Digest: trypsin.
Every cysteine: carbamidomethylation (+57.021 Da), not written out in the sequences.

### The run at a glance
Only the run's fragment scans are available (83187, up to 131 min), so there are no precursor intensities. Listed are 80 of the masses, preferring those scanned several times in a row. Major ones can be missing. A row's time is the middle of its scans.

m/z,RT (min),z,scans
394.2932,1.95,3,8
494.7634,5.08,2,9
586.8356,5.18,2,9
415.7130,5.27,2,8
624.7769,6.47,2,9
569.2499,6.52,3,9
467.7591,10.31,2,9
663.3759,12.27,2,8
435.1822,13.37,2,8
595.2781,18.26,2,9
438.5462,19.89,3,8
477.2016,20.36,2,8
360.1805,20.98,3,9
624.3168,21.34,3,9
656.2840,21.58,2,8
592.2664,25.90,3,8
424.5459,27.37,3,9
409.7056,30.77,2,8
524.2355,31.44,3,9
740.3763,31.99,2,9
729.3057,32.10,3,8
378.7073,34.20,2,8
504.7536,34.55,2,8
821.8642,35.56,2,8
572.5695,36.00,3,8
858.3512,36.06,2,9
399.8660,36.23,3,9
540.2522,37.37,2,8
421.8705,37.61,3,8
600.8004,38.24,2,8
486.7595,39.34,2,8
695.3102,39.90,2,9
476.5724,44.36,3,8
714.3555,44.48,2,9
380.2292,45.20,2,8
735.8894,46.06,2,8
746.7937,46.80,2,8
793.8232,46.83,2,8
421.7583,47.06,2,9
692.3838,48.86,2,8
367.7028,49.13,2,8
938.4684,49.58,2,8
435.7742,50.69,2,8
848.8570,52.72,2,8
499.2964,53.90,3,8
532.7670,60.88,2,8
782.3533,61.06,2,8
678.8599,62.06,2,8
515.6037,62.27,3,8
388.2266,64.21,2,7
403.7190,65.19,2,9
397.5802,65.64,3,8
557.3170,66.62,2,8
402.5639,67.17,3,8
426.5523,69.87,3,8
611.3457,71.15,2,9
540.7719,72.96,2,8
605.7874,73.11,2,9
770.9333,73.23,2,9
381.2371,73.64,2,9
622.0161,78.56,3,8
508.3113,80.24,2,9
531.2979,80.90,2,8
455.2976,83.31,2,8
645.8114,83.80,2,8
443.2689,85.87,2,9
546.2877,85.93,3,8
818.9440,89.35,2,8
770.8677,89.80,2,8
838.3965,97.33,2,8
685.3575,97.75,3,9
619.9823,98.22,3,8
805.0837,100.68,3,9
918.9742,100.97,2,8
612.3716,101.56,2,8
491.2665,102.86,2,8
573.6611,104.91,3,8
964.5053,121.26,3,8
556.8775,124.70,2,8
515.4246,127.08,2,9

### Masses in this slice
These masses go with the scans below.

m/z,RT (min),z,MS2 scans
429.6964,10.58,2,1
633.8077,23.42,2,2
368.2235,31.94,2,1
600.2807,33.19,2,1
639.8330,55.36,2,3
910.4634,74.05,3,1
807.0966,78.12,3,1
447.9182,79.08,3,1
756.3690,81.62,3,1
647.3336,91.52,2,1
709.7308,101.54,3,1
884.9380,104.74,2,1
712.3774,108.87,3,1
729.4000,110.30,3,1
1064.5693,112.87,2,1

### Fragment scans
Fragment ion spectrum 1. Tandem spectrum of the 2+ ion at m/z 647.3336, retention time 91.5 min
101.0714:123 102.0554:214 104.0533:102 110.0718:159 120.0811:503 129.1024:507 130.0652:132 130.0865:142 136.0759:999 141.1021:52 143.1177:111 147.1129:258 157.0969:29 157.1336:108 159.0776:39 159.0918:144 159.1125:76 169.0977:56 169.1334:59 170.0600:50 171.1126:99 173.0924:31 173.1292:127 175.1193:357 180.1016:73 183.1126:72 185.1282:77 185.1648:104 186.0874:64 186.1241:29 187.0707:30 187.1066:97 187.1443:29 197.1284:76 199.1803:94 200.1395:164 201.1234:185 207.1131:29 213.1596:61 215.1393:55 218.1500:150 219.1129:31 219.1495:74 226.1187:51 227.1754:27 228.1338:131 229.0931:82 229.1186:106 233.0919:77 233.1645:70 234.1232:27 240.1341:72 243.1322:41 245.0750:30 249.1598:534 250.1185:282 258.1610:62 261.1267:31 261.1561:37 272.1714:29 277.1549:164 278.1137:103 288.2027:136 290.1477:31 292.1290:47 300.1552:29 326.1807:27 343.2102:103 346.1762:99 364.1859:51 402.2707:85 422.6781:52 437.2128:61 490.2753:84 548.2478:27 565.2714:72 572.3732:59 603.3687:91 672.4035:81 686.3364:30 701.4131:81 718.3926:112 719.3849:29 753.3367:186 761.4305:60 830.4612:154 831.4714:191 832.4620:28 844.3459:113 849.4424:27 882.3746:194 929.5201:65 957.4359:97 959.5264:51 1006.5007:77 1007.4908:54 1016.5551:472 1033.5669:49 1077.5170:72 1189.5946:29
Plausible peptides:
1. NYGQLDIFPAR (99%)
Assignments:
mz,ion
101.0714,Imm-Q
120.0811,Imm-F
136.0759,Imm-Y
175.1193,y1
250.1185,a2
278.1137,b2
326.1807,y3-NH3
343.2102,y3
490.2753,y4
603.3687,y5
718.3926,y6
831.4714,y7
959.5264,y8
1016.5551,y9

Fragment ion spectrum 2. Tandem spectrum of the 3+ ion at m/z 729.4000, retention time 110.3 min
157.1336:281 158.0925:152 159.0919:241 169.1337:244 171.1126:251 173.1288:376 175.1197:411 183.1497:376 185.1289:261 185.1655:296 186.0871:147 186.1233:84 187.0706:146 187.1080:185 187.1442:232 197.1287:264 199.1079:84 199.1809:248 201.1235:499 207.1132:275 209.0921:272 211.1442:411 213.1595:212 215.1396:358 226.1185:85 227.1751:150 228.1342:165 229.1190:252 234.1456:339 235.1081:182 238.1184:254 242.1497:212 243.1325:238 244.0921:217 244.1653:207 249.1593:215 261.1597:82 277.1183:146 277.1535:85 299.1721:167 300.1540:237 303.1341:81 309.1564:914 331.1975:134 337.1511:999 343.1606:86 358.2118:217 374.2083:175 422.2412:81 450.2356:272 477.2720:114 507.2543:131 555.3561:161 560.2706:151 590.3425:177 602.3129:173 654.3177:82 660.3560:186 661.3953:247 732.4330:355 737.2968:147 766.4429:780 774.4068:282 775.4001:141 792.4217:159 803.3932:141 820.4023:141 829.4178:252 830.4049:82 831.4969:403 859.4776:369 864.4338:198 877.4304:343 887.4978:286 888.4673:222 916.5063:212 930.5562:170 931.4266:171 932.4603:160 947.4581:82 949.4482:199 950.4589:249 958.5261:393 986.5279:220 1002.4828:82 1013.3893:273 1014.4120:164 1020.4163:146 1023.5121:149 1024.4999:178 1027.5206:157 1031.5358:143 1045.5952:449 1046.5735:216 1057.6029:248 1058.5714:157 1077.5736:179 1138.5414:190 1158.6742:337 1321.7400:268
Plausible peptides:
1. EPGALGEPLYLDVVAALKDSK picked at isotope +1 (99%)
Assignments:
mz,ion
199.1079,a2
209.0921,b2-H2O
226.1185,int. PGA
234.1456,y2
242.1497,int. GAL
299.1721,int. GALG
300.1540,int. LGE
331.1975,y6^2+
337.1511,b4-H2O
374.2083,int. PLY
450.2356,b5-H2O
477.2720,y4
507.2543,b6-H2O
590.3425,y5
654.3177,b7
661.3953,y6
732.4330,y7
766.4429,y14^2+
831.4969,y8
859.4776,y16^2+
864.4338,b9
930.5562,y9
1027.5206,b10
1045.5952,y10
1158.6742,y11
1321.7400,y12

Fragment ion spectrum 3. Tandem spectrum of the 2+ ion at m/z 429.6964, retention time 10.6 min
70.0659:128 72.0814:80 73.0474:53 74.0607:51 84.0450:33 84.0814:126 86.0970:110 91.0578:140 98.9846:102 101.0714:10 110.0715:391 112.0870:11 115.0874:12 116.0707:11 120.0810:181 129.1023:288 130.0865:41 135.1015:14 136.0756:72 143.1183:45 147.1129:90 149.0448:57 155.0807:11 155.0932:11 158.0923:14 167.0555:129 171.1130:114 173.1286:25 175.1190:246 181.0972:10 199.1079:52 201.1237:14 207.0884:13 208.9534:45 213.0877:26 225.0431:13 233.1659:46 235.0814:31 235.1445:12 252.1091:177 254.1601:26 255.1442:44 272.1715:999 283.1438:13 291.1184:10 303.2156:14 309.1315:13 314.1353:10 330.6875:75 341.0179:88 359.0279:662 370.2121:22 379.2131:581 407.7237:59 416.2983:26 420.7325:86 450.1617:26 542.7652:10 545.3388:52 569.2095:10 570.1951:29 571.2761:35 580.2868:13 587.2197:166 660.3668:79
Plausible peptides: unassigned

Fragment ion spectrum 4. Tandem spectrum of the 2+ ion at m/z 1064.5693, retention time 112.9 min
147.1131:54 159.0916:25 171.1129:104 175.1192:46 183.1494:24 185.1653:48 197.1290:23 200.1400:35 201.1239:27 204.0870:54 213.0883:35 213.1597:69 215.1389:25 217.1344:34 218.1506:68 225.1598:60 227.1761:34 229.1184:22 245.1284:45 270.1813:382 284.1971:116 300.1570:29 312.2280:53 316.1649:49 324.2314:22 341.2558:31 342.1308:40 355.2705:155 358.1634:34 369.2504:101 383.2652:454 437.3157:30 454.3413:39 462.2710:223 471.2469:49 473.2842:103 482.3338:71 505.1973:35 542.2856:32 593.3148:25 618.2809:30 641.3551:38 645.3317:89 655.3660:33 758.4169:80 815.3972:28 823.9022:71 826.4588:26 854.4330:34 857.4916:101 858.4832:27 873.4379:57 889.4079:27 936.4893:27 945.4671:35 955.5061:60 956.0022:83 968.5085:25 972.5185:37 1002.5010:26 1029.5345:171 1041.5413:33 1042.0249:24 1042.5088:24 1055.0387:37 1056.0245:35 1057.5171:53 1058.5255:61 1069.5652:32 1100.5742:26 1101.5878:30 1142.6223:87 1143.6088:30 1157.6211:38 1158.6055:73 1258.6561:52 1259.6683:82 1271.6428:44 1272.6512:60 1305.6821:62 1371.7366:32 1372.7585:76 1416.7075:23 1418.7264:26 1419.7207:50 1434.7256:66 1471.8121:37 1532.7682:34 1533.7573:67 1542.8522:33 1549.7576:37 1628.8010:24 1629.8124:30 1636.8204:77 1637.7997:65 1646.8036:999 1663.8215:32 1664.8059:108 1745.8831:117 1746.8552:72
Plausible peptides: not identified

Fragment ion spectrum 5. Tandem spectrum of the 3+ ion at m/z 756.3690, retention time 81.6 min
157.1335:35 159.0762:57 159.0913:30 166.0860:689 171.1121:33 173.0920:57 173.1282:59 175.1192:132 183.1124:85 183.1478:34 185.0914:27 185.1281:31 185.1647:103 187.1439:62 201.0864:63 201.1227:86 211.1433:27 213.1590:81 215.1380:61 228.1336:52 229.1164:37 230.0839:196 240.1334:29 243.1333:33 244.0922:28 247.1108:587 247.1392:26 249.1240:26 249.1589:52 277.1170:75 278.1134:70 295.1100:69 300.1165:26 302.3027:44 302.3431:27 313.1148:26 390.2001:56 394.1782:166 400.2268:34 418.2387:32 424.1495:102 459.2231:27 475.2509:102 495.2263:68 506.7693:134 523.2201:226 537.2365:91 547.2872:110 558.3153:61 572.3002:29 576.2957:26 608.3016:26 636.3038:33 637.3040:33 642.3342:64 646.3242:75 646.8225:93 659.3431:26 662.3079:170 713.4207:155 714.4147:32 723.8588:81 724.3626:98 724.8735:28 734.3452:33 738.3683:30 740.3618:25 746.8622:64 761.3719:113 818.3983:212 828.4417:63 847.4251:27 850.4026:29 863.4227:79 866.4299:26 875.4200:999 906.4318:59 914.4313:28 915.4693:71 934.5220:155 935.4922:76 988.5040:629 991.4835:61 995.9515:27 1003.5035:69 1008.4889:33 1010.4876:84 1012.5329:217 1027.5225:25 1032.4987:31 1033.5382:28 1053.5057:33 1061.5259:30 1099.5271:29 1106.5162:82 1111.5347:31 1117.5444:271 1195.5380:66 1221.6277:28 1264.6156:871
Plausible peptides:
1. AEYKNQLGSDFPSDPVEQLK picked at isotope +2 (85%)
2. none of these (15%)
Assignments:
mz,ion
173.0920,a2
201.0864,b2
506.7693,y9^2+
713.4207,y6
734.3452,b6
828.4417,y7
847.4251,b7
915.4693,y8
991.4835,b9
1012.5329,y9
1106.5162,b10

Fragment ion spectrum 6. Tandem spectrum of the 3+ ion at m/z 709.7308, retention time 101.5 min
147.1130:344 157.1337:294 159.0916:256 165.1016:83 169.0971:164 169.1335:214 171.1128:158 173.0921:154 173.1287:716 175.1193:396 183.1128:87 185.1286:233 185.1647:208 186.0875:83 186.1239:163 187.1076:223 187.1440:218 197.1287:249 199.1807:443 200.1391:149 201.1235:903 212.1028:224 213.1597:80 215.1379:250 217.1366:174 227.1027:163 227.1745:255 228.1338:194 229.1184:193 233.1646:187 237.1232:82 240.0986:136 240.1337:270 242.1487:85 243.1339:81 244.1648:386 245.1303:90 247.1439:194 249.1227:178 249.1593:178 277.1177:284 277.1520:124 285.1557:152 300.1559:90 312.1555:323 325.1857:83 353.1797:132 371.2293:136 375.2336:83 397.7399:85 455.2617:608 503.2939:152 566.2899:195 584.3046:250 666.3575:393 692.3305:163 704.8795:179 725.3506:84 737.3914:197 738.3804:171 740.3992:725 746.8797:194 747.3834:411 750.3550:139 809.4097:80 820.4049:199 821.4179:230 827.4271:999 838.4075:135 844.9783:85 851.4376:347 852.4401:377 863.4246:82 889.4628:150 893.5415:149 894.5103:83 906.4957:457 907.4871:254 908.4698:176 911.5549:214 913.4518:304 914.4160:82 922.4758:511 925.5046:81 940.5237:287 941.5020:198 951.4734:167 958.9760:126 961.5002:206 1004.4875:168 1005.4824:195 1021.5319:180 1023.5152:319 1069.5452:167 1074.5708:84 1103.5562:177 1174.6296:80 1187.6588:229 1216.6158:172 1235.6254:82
Plausible peptides:
1. ILKDAGLTVFELSGVEPNPK (98%)
Assignments:
mz,ion
147.1130,y1
169.1335,b3-H2O^2+
199.1807,a2
227.1745,b2
228.1338,y4^2+
242.1487,int. AGL
244.1648,y2
371.2293,int. GLTV
397.7399,b8-H2O^2+
455.2617,y4
566.2899,y5-H2O
584.3046,y5
666.3575,y6-NH3
740.3992,y7
809.4097,y8-H2O
827.4271,y8
893.5415,b9-H2O
911.5549,b9
940.5237,y9
1069.5452,y10
1187.6588,b11
1216.6158,y11

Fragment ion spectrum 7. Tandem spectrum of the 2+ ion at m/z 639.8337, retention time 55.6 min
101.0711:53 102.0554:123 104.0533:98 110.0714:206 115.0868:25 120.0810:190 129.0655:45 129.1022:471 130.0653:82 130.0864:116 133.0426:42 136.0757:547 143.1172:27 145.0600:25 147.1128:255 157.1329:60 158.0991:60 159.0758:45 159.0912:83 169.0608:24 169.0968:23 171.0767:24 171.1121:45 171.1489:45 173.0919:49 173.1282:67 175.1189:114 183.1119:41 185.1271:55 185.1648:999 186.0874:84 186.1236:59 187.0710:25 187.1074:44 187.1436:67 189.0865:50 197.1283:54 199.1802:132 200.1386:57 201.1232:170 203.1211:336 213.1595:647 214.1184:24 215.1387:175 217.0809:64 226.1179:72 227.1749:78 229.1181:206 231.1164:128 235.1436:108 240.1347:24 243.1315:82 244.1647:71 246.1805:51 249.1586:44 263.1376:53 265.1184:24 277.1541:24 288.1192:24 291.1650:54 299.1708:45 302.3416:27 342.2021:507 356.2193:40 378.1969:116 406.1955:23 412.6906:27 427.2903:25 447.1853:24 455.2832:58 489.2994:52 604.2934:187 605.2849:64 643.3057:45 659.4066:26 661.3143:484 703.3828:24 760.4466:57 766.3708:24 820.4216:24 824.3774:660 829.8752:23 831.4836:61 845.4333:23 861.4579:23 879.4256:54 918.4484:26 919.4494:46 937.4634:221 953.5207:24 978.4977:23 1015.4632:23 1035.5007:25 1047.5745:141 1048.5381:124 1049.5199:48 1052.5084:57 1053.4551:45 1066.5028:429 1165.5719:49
Plausible peptides:
1. IVEIYGPESSGK (90%)
Assignments:
mz,ion
102.0554,Imm-E
129.1022,y1-H2O
130.0864,y1-NH3
136.0757,Imm-Y
145.0600,int. SG
147.1128,y1
185.1648,a2
186.1236,y2-H2O
187.1074,y2-NH3
189.0865,int. ES-CO
201.1232,int. VE-CO
213.1595,b2
215.1387,int. EI-CO
217.0809,int. ES
229.1181,int. VE
243.1315,int. EI
249.1586,int. IY-CO
277.1541,int. IY
291.1650,y3
342.2021,b3
378.1969,y4
406.1955,int. EIY
412.6906,y8^2+
427.2903,a4
447.1853,int. YGPE
455.2832,b4
604.2934,y6
643.3057,y7-H2O
661.3143,y7
824.3774,y8
919.4494,y9-H2O
937.4634,y9
1066.5028,y10
1165.5719,y11

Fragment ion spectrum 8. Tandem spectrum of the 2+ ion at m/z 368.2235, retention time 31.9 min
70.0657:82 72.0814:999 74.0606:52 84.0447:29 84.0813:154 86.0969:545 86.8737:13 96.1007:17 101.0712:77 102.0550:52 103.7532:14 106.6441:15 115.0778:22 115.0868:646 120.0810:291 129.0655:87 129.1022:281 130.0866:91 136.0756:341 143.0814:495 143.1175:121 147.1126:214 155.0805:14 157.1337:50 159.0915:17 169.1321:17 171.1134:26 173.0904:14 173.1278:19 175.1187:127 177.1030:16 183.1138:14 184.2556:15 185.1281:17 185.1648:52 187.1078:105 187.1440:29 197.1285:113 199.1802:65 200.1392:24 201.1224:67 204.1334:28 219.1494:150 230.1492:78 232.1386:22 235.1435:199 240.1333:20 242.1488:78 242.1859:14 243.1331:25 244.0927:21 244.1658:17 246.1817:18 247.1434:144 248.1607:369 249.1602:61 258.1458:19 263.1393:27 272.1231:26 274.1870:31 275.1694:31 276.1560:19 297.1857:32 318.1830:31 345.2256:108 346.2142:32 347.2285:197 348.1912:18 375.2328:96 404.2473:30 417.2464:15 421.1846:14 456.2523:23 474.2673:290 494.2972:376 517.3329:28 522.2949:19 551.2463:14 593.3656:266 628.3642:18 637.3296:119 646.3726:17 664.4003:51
Plausible peptides:
1. AAVFVTK (99%)
Assignments:
mz,ion
72.0814,Imm-V
74.0606,Imm-T
84.0813,Imm-K-NH3
115.0868,a2
120.0810,Imm-F
129.1022,y1-H2O
130.0866,y1-NH3
143.0814,b2
143.1175,int. AV-CO
147.1126,y1
171.1134,int. AV
173.1278,int. VT-CO
183.1138,int. VT-H2O
201.1224,int. VT
219.1494,int. VF-CO
230.1492,y2-H2O
242.1488,b3
247.1434,int. VF
248.1607,y2
297.1857,y5^2+
318.1830,int. AVF
346.2142,int. VFV
347.2285,y3
348.1912,int. FVT
417.2464,int. AVFV
494.2972,y4
593.3656,y5
664.4003,y6

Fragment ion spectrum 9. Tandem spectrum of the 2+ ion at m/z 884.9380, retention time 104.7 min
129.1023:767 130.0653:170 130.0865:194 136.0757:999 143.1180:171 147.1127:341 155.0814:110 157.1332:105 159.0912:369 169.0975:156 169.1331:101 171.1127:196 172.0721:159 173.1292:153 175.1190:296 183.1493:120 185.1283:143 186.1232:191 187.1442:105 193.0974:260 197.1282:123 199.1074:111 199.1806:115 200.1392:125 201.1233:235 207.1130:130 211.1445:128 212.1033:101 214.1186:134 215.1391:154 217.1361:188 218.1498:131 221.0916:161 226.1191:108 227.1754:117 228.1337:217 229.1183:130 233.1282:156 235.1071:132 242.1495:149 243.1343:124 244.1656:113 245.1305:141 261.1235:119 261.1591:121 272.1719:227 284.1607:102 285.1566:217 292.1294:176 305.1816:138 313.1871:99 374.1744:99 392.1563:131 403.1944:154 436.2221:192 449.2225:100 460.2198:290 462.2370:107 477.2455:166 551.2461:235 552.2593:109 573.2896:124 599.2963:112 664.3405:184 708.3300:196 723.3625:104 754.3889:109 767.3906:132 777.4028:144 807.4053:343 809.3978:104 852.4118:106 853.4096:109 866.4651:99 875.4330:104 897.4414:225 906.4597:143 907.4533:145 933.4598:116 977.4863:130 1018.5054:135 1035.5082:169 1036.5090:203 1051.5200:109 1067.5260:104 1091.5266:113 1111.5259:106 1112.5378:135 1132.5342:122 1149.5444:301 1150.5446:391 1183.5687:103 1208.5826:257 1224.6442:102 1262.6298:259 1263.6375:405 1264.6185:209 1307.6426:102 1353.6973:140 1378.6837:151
Plausible peptides:
1. GYNGLLNEEIIDMSAK picked at isotope +2 (99%)
Assignments:
mz,ion
129.1023,y1-H2O
130.0865,y1-NH3
136.0757,Imm-Y
147.1127,y1
193.0974,a2
200.1392,y2-H2O
201.1233,y2-NH3
218.1498,y2
221.0916,b2
285.1566,int. NGL
305.1816,y3
392.1563,b4
436.2221,y4
551.2461,y5
906.4597,y8
1035.5082,y9
1036.5090,y9 M+1
1149.5444,y10
1150.5446,y10 M+1
1262.6298,y11
1263.6375,y11 M+1

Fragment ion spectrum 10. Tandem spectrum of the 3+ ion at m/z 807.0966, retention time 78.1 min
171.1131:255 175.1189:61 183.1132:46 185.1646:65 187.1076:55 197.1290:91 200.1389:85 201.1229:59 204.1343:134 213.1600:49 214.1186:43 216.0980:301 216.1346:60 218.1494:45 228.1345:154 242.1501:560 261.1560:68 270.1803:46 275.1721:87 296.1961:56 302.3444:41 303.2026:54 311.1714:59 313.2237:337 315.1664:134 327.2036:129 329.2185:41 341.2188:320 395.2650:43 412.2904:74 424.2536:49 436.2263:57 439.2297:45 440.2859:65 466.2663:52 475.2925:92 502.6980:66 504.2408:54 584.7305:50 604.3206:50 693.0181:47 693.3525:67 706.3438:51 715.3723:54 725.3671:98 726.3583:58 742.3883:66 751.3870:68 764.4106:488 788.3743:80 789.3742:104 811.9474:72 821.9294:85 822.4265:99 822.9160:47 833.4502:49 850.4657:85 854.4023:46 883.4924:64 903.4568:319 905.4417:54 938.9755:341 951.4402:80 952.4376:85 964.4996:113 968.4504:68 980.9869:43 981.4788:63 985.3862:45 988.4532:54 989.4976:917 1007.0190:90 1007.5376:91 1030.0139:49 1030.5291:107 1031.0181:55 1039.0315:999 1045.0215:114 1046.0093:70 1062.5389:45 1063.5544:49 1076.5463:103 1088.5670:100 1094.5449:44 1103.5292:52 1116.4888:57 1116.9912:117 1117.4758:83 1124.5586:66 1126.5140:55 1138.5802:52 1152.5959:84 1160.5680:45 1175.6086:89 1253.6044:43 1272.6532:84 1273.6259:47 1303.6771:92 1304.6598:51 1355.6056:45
Plausible peptides:
1. LGAVVTAYDVRPASQGEVESLGAK picked at isotope +2 (99%)
Assignments:
mz,ion
171.1131,b2
200.1389,y2-H2O
201.1229,y2-NH3
216.0980,int. SQ
218.1494,y2
228.1345,int. GAV
242.1501,b3
270.1803,int. AVV
275.1721,y3
313.2237,a4
327.2036,int. GAVV
341.2188,b4
412.2904,a5
436.2263,y9-H2O^2+
440.2859,b5
475.2925,y5
764.4106,y15^2+
821.9294,y16^2+
822.4265,y16^2+ M+1
903.4568,y17^2+
938.9755,y18^2+
980.9869,y19-NH3^2+
989.4976,y19^2+
1030.5291,y20-NH3^2+
1039.0315,y20^2+
1088.5670,y21^2+
1152.5959,y23^2+
1272.6532,y13

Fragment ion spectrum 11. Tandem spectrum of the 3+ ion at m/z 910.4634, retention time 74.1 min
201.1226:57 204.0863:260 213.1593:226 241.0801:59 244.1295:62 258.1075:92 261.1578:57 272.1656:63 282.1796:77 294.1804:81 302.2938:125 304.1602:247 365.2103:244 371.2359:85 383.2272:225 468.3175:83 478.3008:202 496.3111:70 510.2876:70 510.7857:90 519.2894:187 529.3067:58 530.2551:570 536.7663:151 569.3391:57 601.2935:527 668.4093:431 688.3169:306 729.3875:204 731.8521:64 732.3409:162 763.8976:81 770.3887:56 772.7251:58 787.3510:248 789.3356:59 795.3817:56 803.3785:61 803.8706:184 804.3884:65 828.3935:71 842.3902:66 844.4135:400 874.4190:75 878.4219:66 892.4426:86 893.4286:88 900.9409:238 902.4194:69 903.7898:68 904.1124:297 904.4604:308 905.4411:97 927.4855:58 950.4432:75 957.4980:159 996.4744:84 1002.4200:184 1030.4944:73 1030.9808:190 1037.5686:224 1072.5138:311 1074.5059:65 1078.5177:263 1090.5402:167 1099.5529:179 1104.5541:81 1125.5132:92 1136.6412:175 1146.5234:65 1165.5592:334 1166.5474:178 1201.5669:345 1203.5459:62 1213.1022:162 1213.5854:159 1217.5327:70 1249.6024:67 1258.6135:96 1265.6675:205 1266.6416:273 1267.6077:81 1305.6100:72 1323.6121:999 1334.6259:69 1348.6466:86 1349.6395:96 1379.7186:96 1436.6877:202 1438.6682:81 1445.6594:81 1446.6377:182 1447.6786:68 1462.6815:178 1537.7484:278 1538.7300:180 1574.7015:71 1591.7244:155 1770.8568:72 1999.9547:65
Plausible peptides:
1. VLAERVPGNTVENFEDIDKAPEER picked at isotope +2 (99%)
Assignments:
mz,ion
201.1226,int. TV
213.1593,b2
244.1295,int. DK
304.1602,y2
383.2272,b7^2+
510.2876,b10-H2O^2+
510.7857,b10-H2O^2+ M+1
519.2894,b10^2+
530.2551,y4
536.7663,y9^2+
569.3391,b5
601.2935,y5
668.4093,b6
729.3875,y6
731.8521,y12^2+
763.8976,b14^2+
787.3510,y13-H2O^2+
844.4135,y7
903.7898,precursor-H2O^3+
904.1124,precursor-NH3^3+
957.4980,y8
1030.4944,y18^2+
1037.5686,b10
1072.5138,y9
1090.5402,b20-H2O^2+
1099.5529,b20^2+
1136.6412,b11
1201.5669,y10
1213.5854,y21-H2O^2+
1249.6024,y22-NH3^2+
1265.6675,b12
1348.6466,y11
1349.6395,y11 M+1
1379.7186,b13
1445.6594,y12-NH3
1462.6815,y12
1574.7015,y13-NH3
1591.7244,y13
1770.8568,b16

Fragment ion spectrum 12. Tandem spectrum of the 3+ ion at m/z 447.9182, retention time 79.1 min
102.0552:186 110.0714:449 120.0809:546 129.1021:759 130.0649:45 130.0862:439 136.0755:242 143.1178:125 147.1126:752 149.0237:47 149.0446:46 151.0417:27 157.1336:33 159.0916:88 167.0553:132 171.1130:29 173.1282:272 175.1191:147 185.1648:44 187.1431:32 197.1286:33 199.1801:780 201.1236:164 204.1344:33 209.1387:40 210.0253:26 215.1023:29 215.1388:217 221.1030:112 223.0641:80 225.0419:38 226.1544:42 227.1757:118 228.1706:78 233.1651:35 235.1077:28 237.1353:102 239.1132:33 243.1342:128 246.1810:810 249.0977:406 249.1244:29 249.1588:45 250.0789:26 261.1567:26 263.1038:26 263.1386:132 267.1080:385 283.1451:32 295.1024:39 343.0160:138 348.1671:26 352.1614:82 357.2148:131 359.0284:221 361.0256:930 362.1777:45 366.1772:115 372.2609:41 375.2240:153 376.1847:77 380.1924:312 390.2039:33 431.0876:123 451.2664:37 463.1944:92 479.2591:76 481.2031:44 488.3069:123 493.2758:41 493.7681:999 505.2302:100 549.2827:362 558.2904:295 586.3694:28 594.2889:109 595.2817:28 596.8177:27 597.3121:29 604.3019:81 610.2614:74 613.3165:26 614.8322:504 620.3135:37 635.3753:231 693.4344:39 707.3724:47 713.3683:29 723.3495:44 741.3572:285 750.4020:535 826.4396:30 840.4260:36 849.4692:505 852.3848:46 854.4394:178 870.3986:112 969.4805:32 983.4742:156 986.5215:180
Plausible peptides:
1. IIEHVDFLEVK (99%)
Assignments:
mz,ion
102.0552,Imm-E
110.0714,Imm-H
120.0809,Imm-F
129.1021,y1-H2O
130.0862,y1-NH3
147.1126,y1
199.1801,a2
209.1387,int. HV-CO
215.1023,int. VD
215.1388,int. IE-CO
227.1757,b2
228.1706,y2-H2O
235.1077,int. DF-CO
237.1353,int. HV
239.1132,int. EH-CO
243.1342,int. IE
246.1810,y2
249.0977,int. EH-H2O
263.1038,int. DF
267.1080,int. EH
348.1671,int. EHV-H2O
352.1614,int. HVD
357.2148,y3-H2O
366.1772,int. EHV
375.2240,y3
376.1847,int. DFL
380.1924,int. IEH
390.2039,int. FLE
479.2591,int. IEHV
481.2031,int. EHVD
488.3069,y4
493.2758,b4
493.7681,y8^2+
505.2302,int. DFLE
549.2827,y9-H2O^2+
558.2904,y9^2+
614.8322,y10^2+
635.3753,y5
707.3724,b6
750.4020,y6
826.4396,a7
849.4692,y7
854.4394,b7
986.5215,y8

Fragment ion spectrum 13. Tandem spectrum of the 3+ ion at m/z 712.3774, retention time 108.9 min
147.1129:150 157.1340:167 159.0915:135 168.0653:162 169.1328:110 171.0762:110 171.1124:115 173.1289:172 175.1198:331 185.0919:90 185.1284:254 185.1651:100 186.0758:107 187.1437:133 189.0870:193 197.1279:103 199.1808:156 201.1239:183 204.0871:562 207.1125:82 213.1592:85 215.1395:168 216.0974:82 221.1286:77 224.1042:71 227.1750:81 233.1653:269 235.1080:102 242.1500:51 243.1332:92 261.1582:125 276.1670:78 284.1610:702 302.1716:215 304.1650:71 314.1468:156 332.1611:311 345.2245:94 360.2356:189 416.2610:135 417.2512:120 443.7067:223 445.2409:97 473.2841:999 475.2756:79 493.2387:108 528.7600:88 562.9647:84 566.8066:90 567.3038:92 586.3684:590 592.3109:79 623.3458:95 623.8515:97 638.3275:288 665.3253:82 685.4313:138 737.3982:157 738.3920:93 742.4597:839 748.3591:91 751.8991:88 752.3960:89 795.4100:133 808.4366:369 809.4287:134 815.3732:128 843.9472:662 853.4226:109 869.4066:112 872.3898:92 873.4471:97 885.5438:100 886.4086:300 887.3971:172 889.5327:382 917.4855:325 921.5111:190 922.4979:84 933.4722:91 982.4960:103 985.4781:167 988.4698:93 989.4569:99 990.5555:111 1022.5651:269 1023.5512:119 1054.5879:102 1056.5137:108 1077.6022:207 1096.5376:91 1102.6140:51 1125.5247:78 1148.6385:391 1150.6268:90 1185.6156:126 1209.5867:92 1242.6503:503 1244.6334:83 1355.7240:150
Plausible peptides:
1. STIFPSFIGYTIAVYDGRK (99%)
Assignments:
mz,ion
147.1129,y1
171.0762,b2-H2O
189.0870,b2
284.1610,b3-H2O
302.1716,b3
332.1611,int. FPS
360.2356,y3
638.3275,y5
665.3253,int. PSFIGY
737.3982,y6
751.8991,y13^2+
752.3960,y13^2+ M+1
795.4100,y14^2+
808.4366,y7
843.9472,y15^2+
917.4855,y16^2+
921.5111,y8
1022.5651,y9
1185.6156,y10
1242.6503,y11
1355.7240,y12

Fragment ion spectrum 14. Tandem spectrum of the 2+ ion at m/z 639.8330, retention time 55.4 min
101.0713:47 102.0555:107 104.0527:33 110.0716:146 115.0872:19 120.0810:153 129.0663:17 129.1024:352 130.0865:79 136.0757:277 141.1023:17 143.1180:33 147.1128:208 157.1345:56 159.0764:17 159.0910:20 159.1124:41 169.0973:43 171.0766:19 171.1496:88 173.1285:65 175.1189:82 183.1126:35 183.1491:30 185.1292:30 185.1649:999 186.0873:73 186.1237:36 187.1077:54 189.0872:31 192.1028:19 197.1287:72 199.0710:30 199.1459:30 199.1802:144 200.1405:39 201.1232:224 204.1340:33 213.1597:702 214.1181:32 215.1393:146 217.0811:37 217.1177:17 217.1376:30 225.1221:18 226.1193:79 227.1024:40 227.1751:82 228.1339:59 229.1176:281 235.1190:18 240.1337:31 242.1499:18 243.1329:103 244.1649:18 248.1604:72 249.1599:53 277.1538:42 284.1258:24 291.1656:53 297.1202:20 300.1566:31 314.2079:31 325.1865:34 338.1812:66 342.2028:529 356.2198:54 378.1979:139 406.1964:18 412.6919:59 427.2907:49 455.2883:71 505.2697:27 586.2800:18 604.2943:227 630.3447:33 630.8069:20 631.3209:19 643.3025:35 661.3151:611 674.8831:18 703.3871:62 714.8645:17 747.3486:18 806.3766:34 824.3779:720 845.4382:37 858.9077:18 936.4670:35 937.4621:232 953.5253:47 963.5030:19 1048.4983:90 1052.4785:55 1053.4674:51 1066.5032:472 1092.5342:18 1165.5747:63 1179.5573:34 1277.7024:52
Same precursor as scan 7 and at about the same time. Recurring here: scan 7's y4, y6, y7, y8, y8^2+, y9, y10 and y11.
Plausible peptides:
1. IVEIYGPESSGK (90%)
Assignments:
mz,ion
102.0555,Imm-E
129.1024,y1-H2O
130.0865,y1-NH3
136.0757,Imm-Y
147.1128,y1
185.1649,a2
186.1237,y2-H2O
187.1077,y2-NH3
189.0872,int. ES-CO
199.0710,int. ES-H2O
201.1232,int. VE-CO
204.1340,y2
213.1597,b2
215.1393,int. EI-CO
217.0811,int. ES
225.1221,int. EI-H2O
227.1024,int. PE
229.1176,int. VE
243.1329,int. EI
249.1599,int. IY-CO
277.1538,int. IY
284.1258,int. GPE
291.1656,y3
314.2079,a3
342.2028,b3
378.1979,y4
406.1964,int. EIY
412.6919,y8^2+
427.2907,a4
455.2883,b4
586.2800,y6-H2O
604.2943,y6
631.3209,precursor-NH3^2+
643.3025,y7-H2O
661.3151,y7
824.3779,y8
937.4621,y9
1048.4983,y10-H2O
1066.5032,y10
1165.5747,y11

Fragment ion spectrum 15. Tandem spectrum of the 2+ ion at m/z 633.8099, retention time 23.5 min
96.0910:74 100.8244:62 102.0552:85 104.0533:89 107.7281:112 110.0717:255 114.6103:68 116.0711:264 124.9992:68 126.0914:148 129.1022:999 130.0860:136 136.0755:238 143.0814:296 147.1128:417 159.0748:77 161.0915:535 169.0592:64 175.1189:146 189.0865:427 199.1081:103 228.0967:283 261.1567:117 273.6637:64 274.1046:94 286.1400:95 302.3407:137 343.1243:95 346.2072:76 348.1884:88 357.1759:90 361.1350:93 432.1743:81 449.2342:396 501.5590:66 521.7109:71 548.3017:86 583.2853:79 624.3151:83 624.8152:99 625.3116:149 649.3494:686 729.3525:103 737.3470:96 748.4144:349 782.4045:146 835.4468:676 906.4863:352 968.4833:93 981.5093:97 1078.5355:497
Plausible peptides:
1. STGDASVTVTSGGK (99%)
Assignments:
mz,ion
129.1022,y1-H2O
130.0860,y1-NH3
147.1128,y1
159.0748,int. TG
161.0915,a2
189.0865,b2
228.0967,b3-H2O
261.1567,y3
274.1046,int. TGD
343.1243,b4-H2O
348.1884,y4
361.1350,b4
432.1743,b5
449.2342,y5
548.3017,y6
649.3494,y7
748.4144,y8
835.4468,y9
906.4863,y10
1078.5355,y12

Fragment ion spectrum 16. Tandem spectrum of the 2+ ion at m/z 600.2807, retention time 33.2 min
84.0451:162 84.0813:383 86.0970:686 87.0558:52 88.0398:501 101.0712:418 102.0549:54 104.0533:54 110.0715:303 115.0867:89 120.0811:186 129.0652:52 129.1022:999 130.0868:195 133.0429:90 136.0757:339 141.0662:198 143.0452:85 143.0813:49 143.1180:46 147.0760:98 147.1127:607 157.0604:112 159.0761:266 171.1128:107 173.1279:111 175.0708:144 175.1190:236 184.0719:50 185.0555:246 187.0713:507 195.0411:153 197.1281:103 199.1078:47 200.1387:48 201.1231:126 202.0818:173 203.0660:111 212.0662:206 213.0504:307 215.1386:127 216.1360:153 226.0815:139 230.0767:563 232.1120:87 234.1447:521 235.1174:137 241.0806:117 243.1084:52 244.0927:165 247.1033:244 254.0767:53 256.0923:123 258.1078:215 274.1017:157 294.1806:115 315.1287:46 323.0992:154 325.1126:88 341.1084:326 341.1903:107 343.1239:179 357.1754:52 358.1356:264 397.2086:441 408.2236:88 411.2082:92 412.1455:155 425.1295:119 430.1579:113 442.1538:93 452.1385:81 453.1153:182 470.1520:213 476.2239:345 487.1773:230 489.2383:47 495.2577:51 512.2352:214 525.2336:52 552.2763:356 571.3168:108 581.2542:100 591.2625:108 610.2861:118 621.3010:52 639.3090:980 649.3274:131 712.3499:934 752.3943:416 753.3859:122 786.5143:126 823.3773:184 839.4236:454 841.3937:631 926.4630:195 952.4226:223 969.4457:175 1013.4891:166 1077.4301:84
Plausible peptides:
1. ADSSSISGSNFK (99%)
Assignments:
mz,ion
84.0813,Imm-K-NH3
86.0970,Imm-L/I
87.0558,Imm-N
88.0398,Imm-D
120.0811,Imm-F
129.1022,y1-H2O
130.0868,y1-NH3
147.1127,y1
159.0761,a2
187.0713,b2
256.0923,b3-H2O
274.1017,b3
294.1806,y2
343.1239,b4-H2O
408.2236,y3
411.2082,y8-H2O^2+
430.1579,b5-H2O
495.2577,y4
552.2763,y5
621.3010,y6-H2O
639.3090,y6
752.3943,y7
839.4236,y8
926.4630,y9
1013.4891,y10

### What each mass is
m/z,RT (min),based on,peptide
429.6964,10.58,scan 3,unassigned
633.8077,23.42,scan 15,STGDASVTVTSGGK
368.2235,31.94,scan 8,AAVFVTK
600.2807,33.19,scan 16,ADSSSISGSNFK
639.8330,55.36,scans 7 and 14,IVEIYGPESSGK
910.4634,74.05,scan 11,VLAERVPGNTVENFEDIDKAPEER picked at isotope +2
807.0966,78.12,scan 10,LGAVVTAYDVRPASQGEVESLGAK picked at isotope +2
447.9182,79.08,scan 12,IIEHVDFLEVK
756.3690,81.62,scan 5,AEYKNQLGSDFPSDPVEQLK picked at isotope +2
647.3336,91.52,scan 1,NYGQLDIFPAR
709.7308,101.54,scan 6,ILKDAGLTVFELSGVEPNPK
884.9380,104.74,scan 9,GYNGLLNEEIIDMSAK picked at isotope +2
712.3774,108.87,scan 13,STIFPSFIGYTIAVYDGRK
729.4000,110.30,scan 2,EPGALGEPLYLDVVAALKDSK picked at isotope +1
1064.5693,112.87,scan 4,unassigned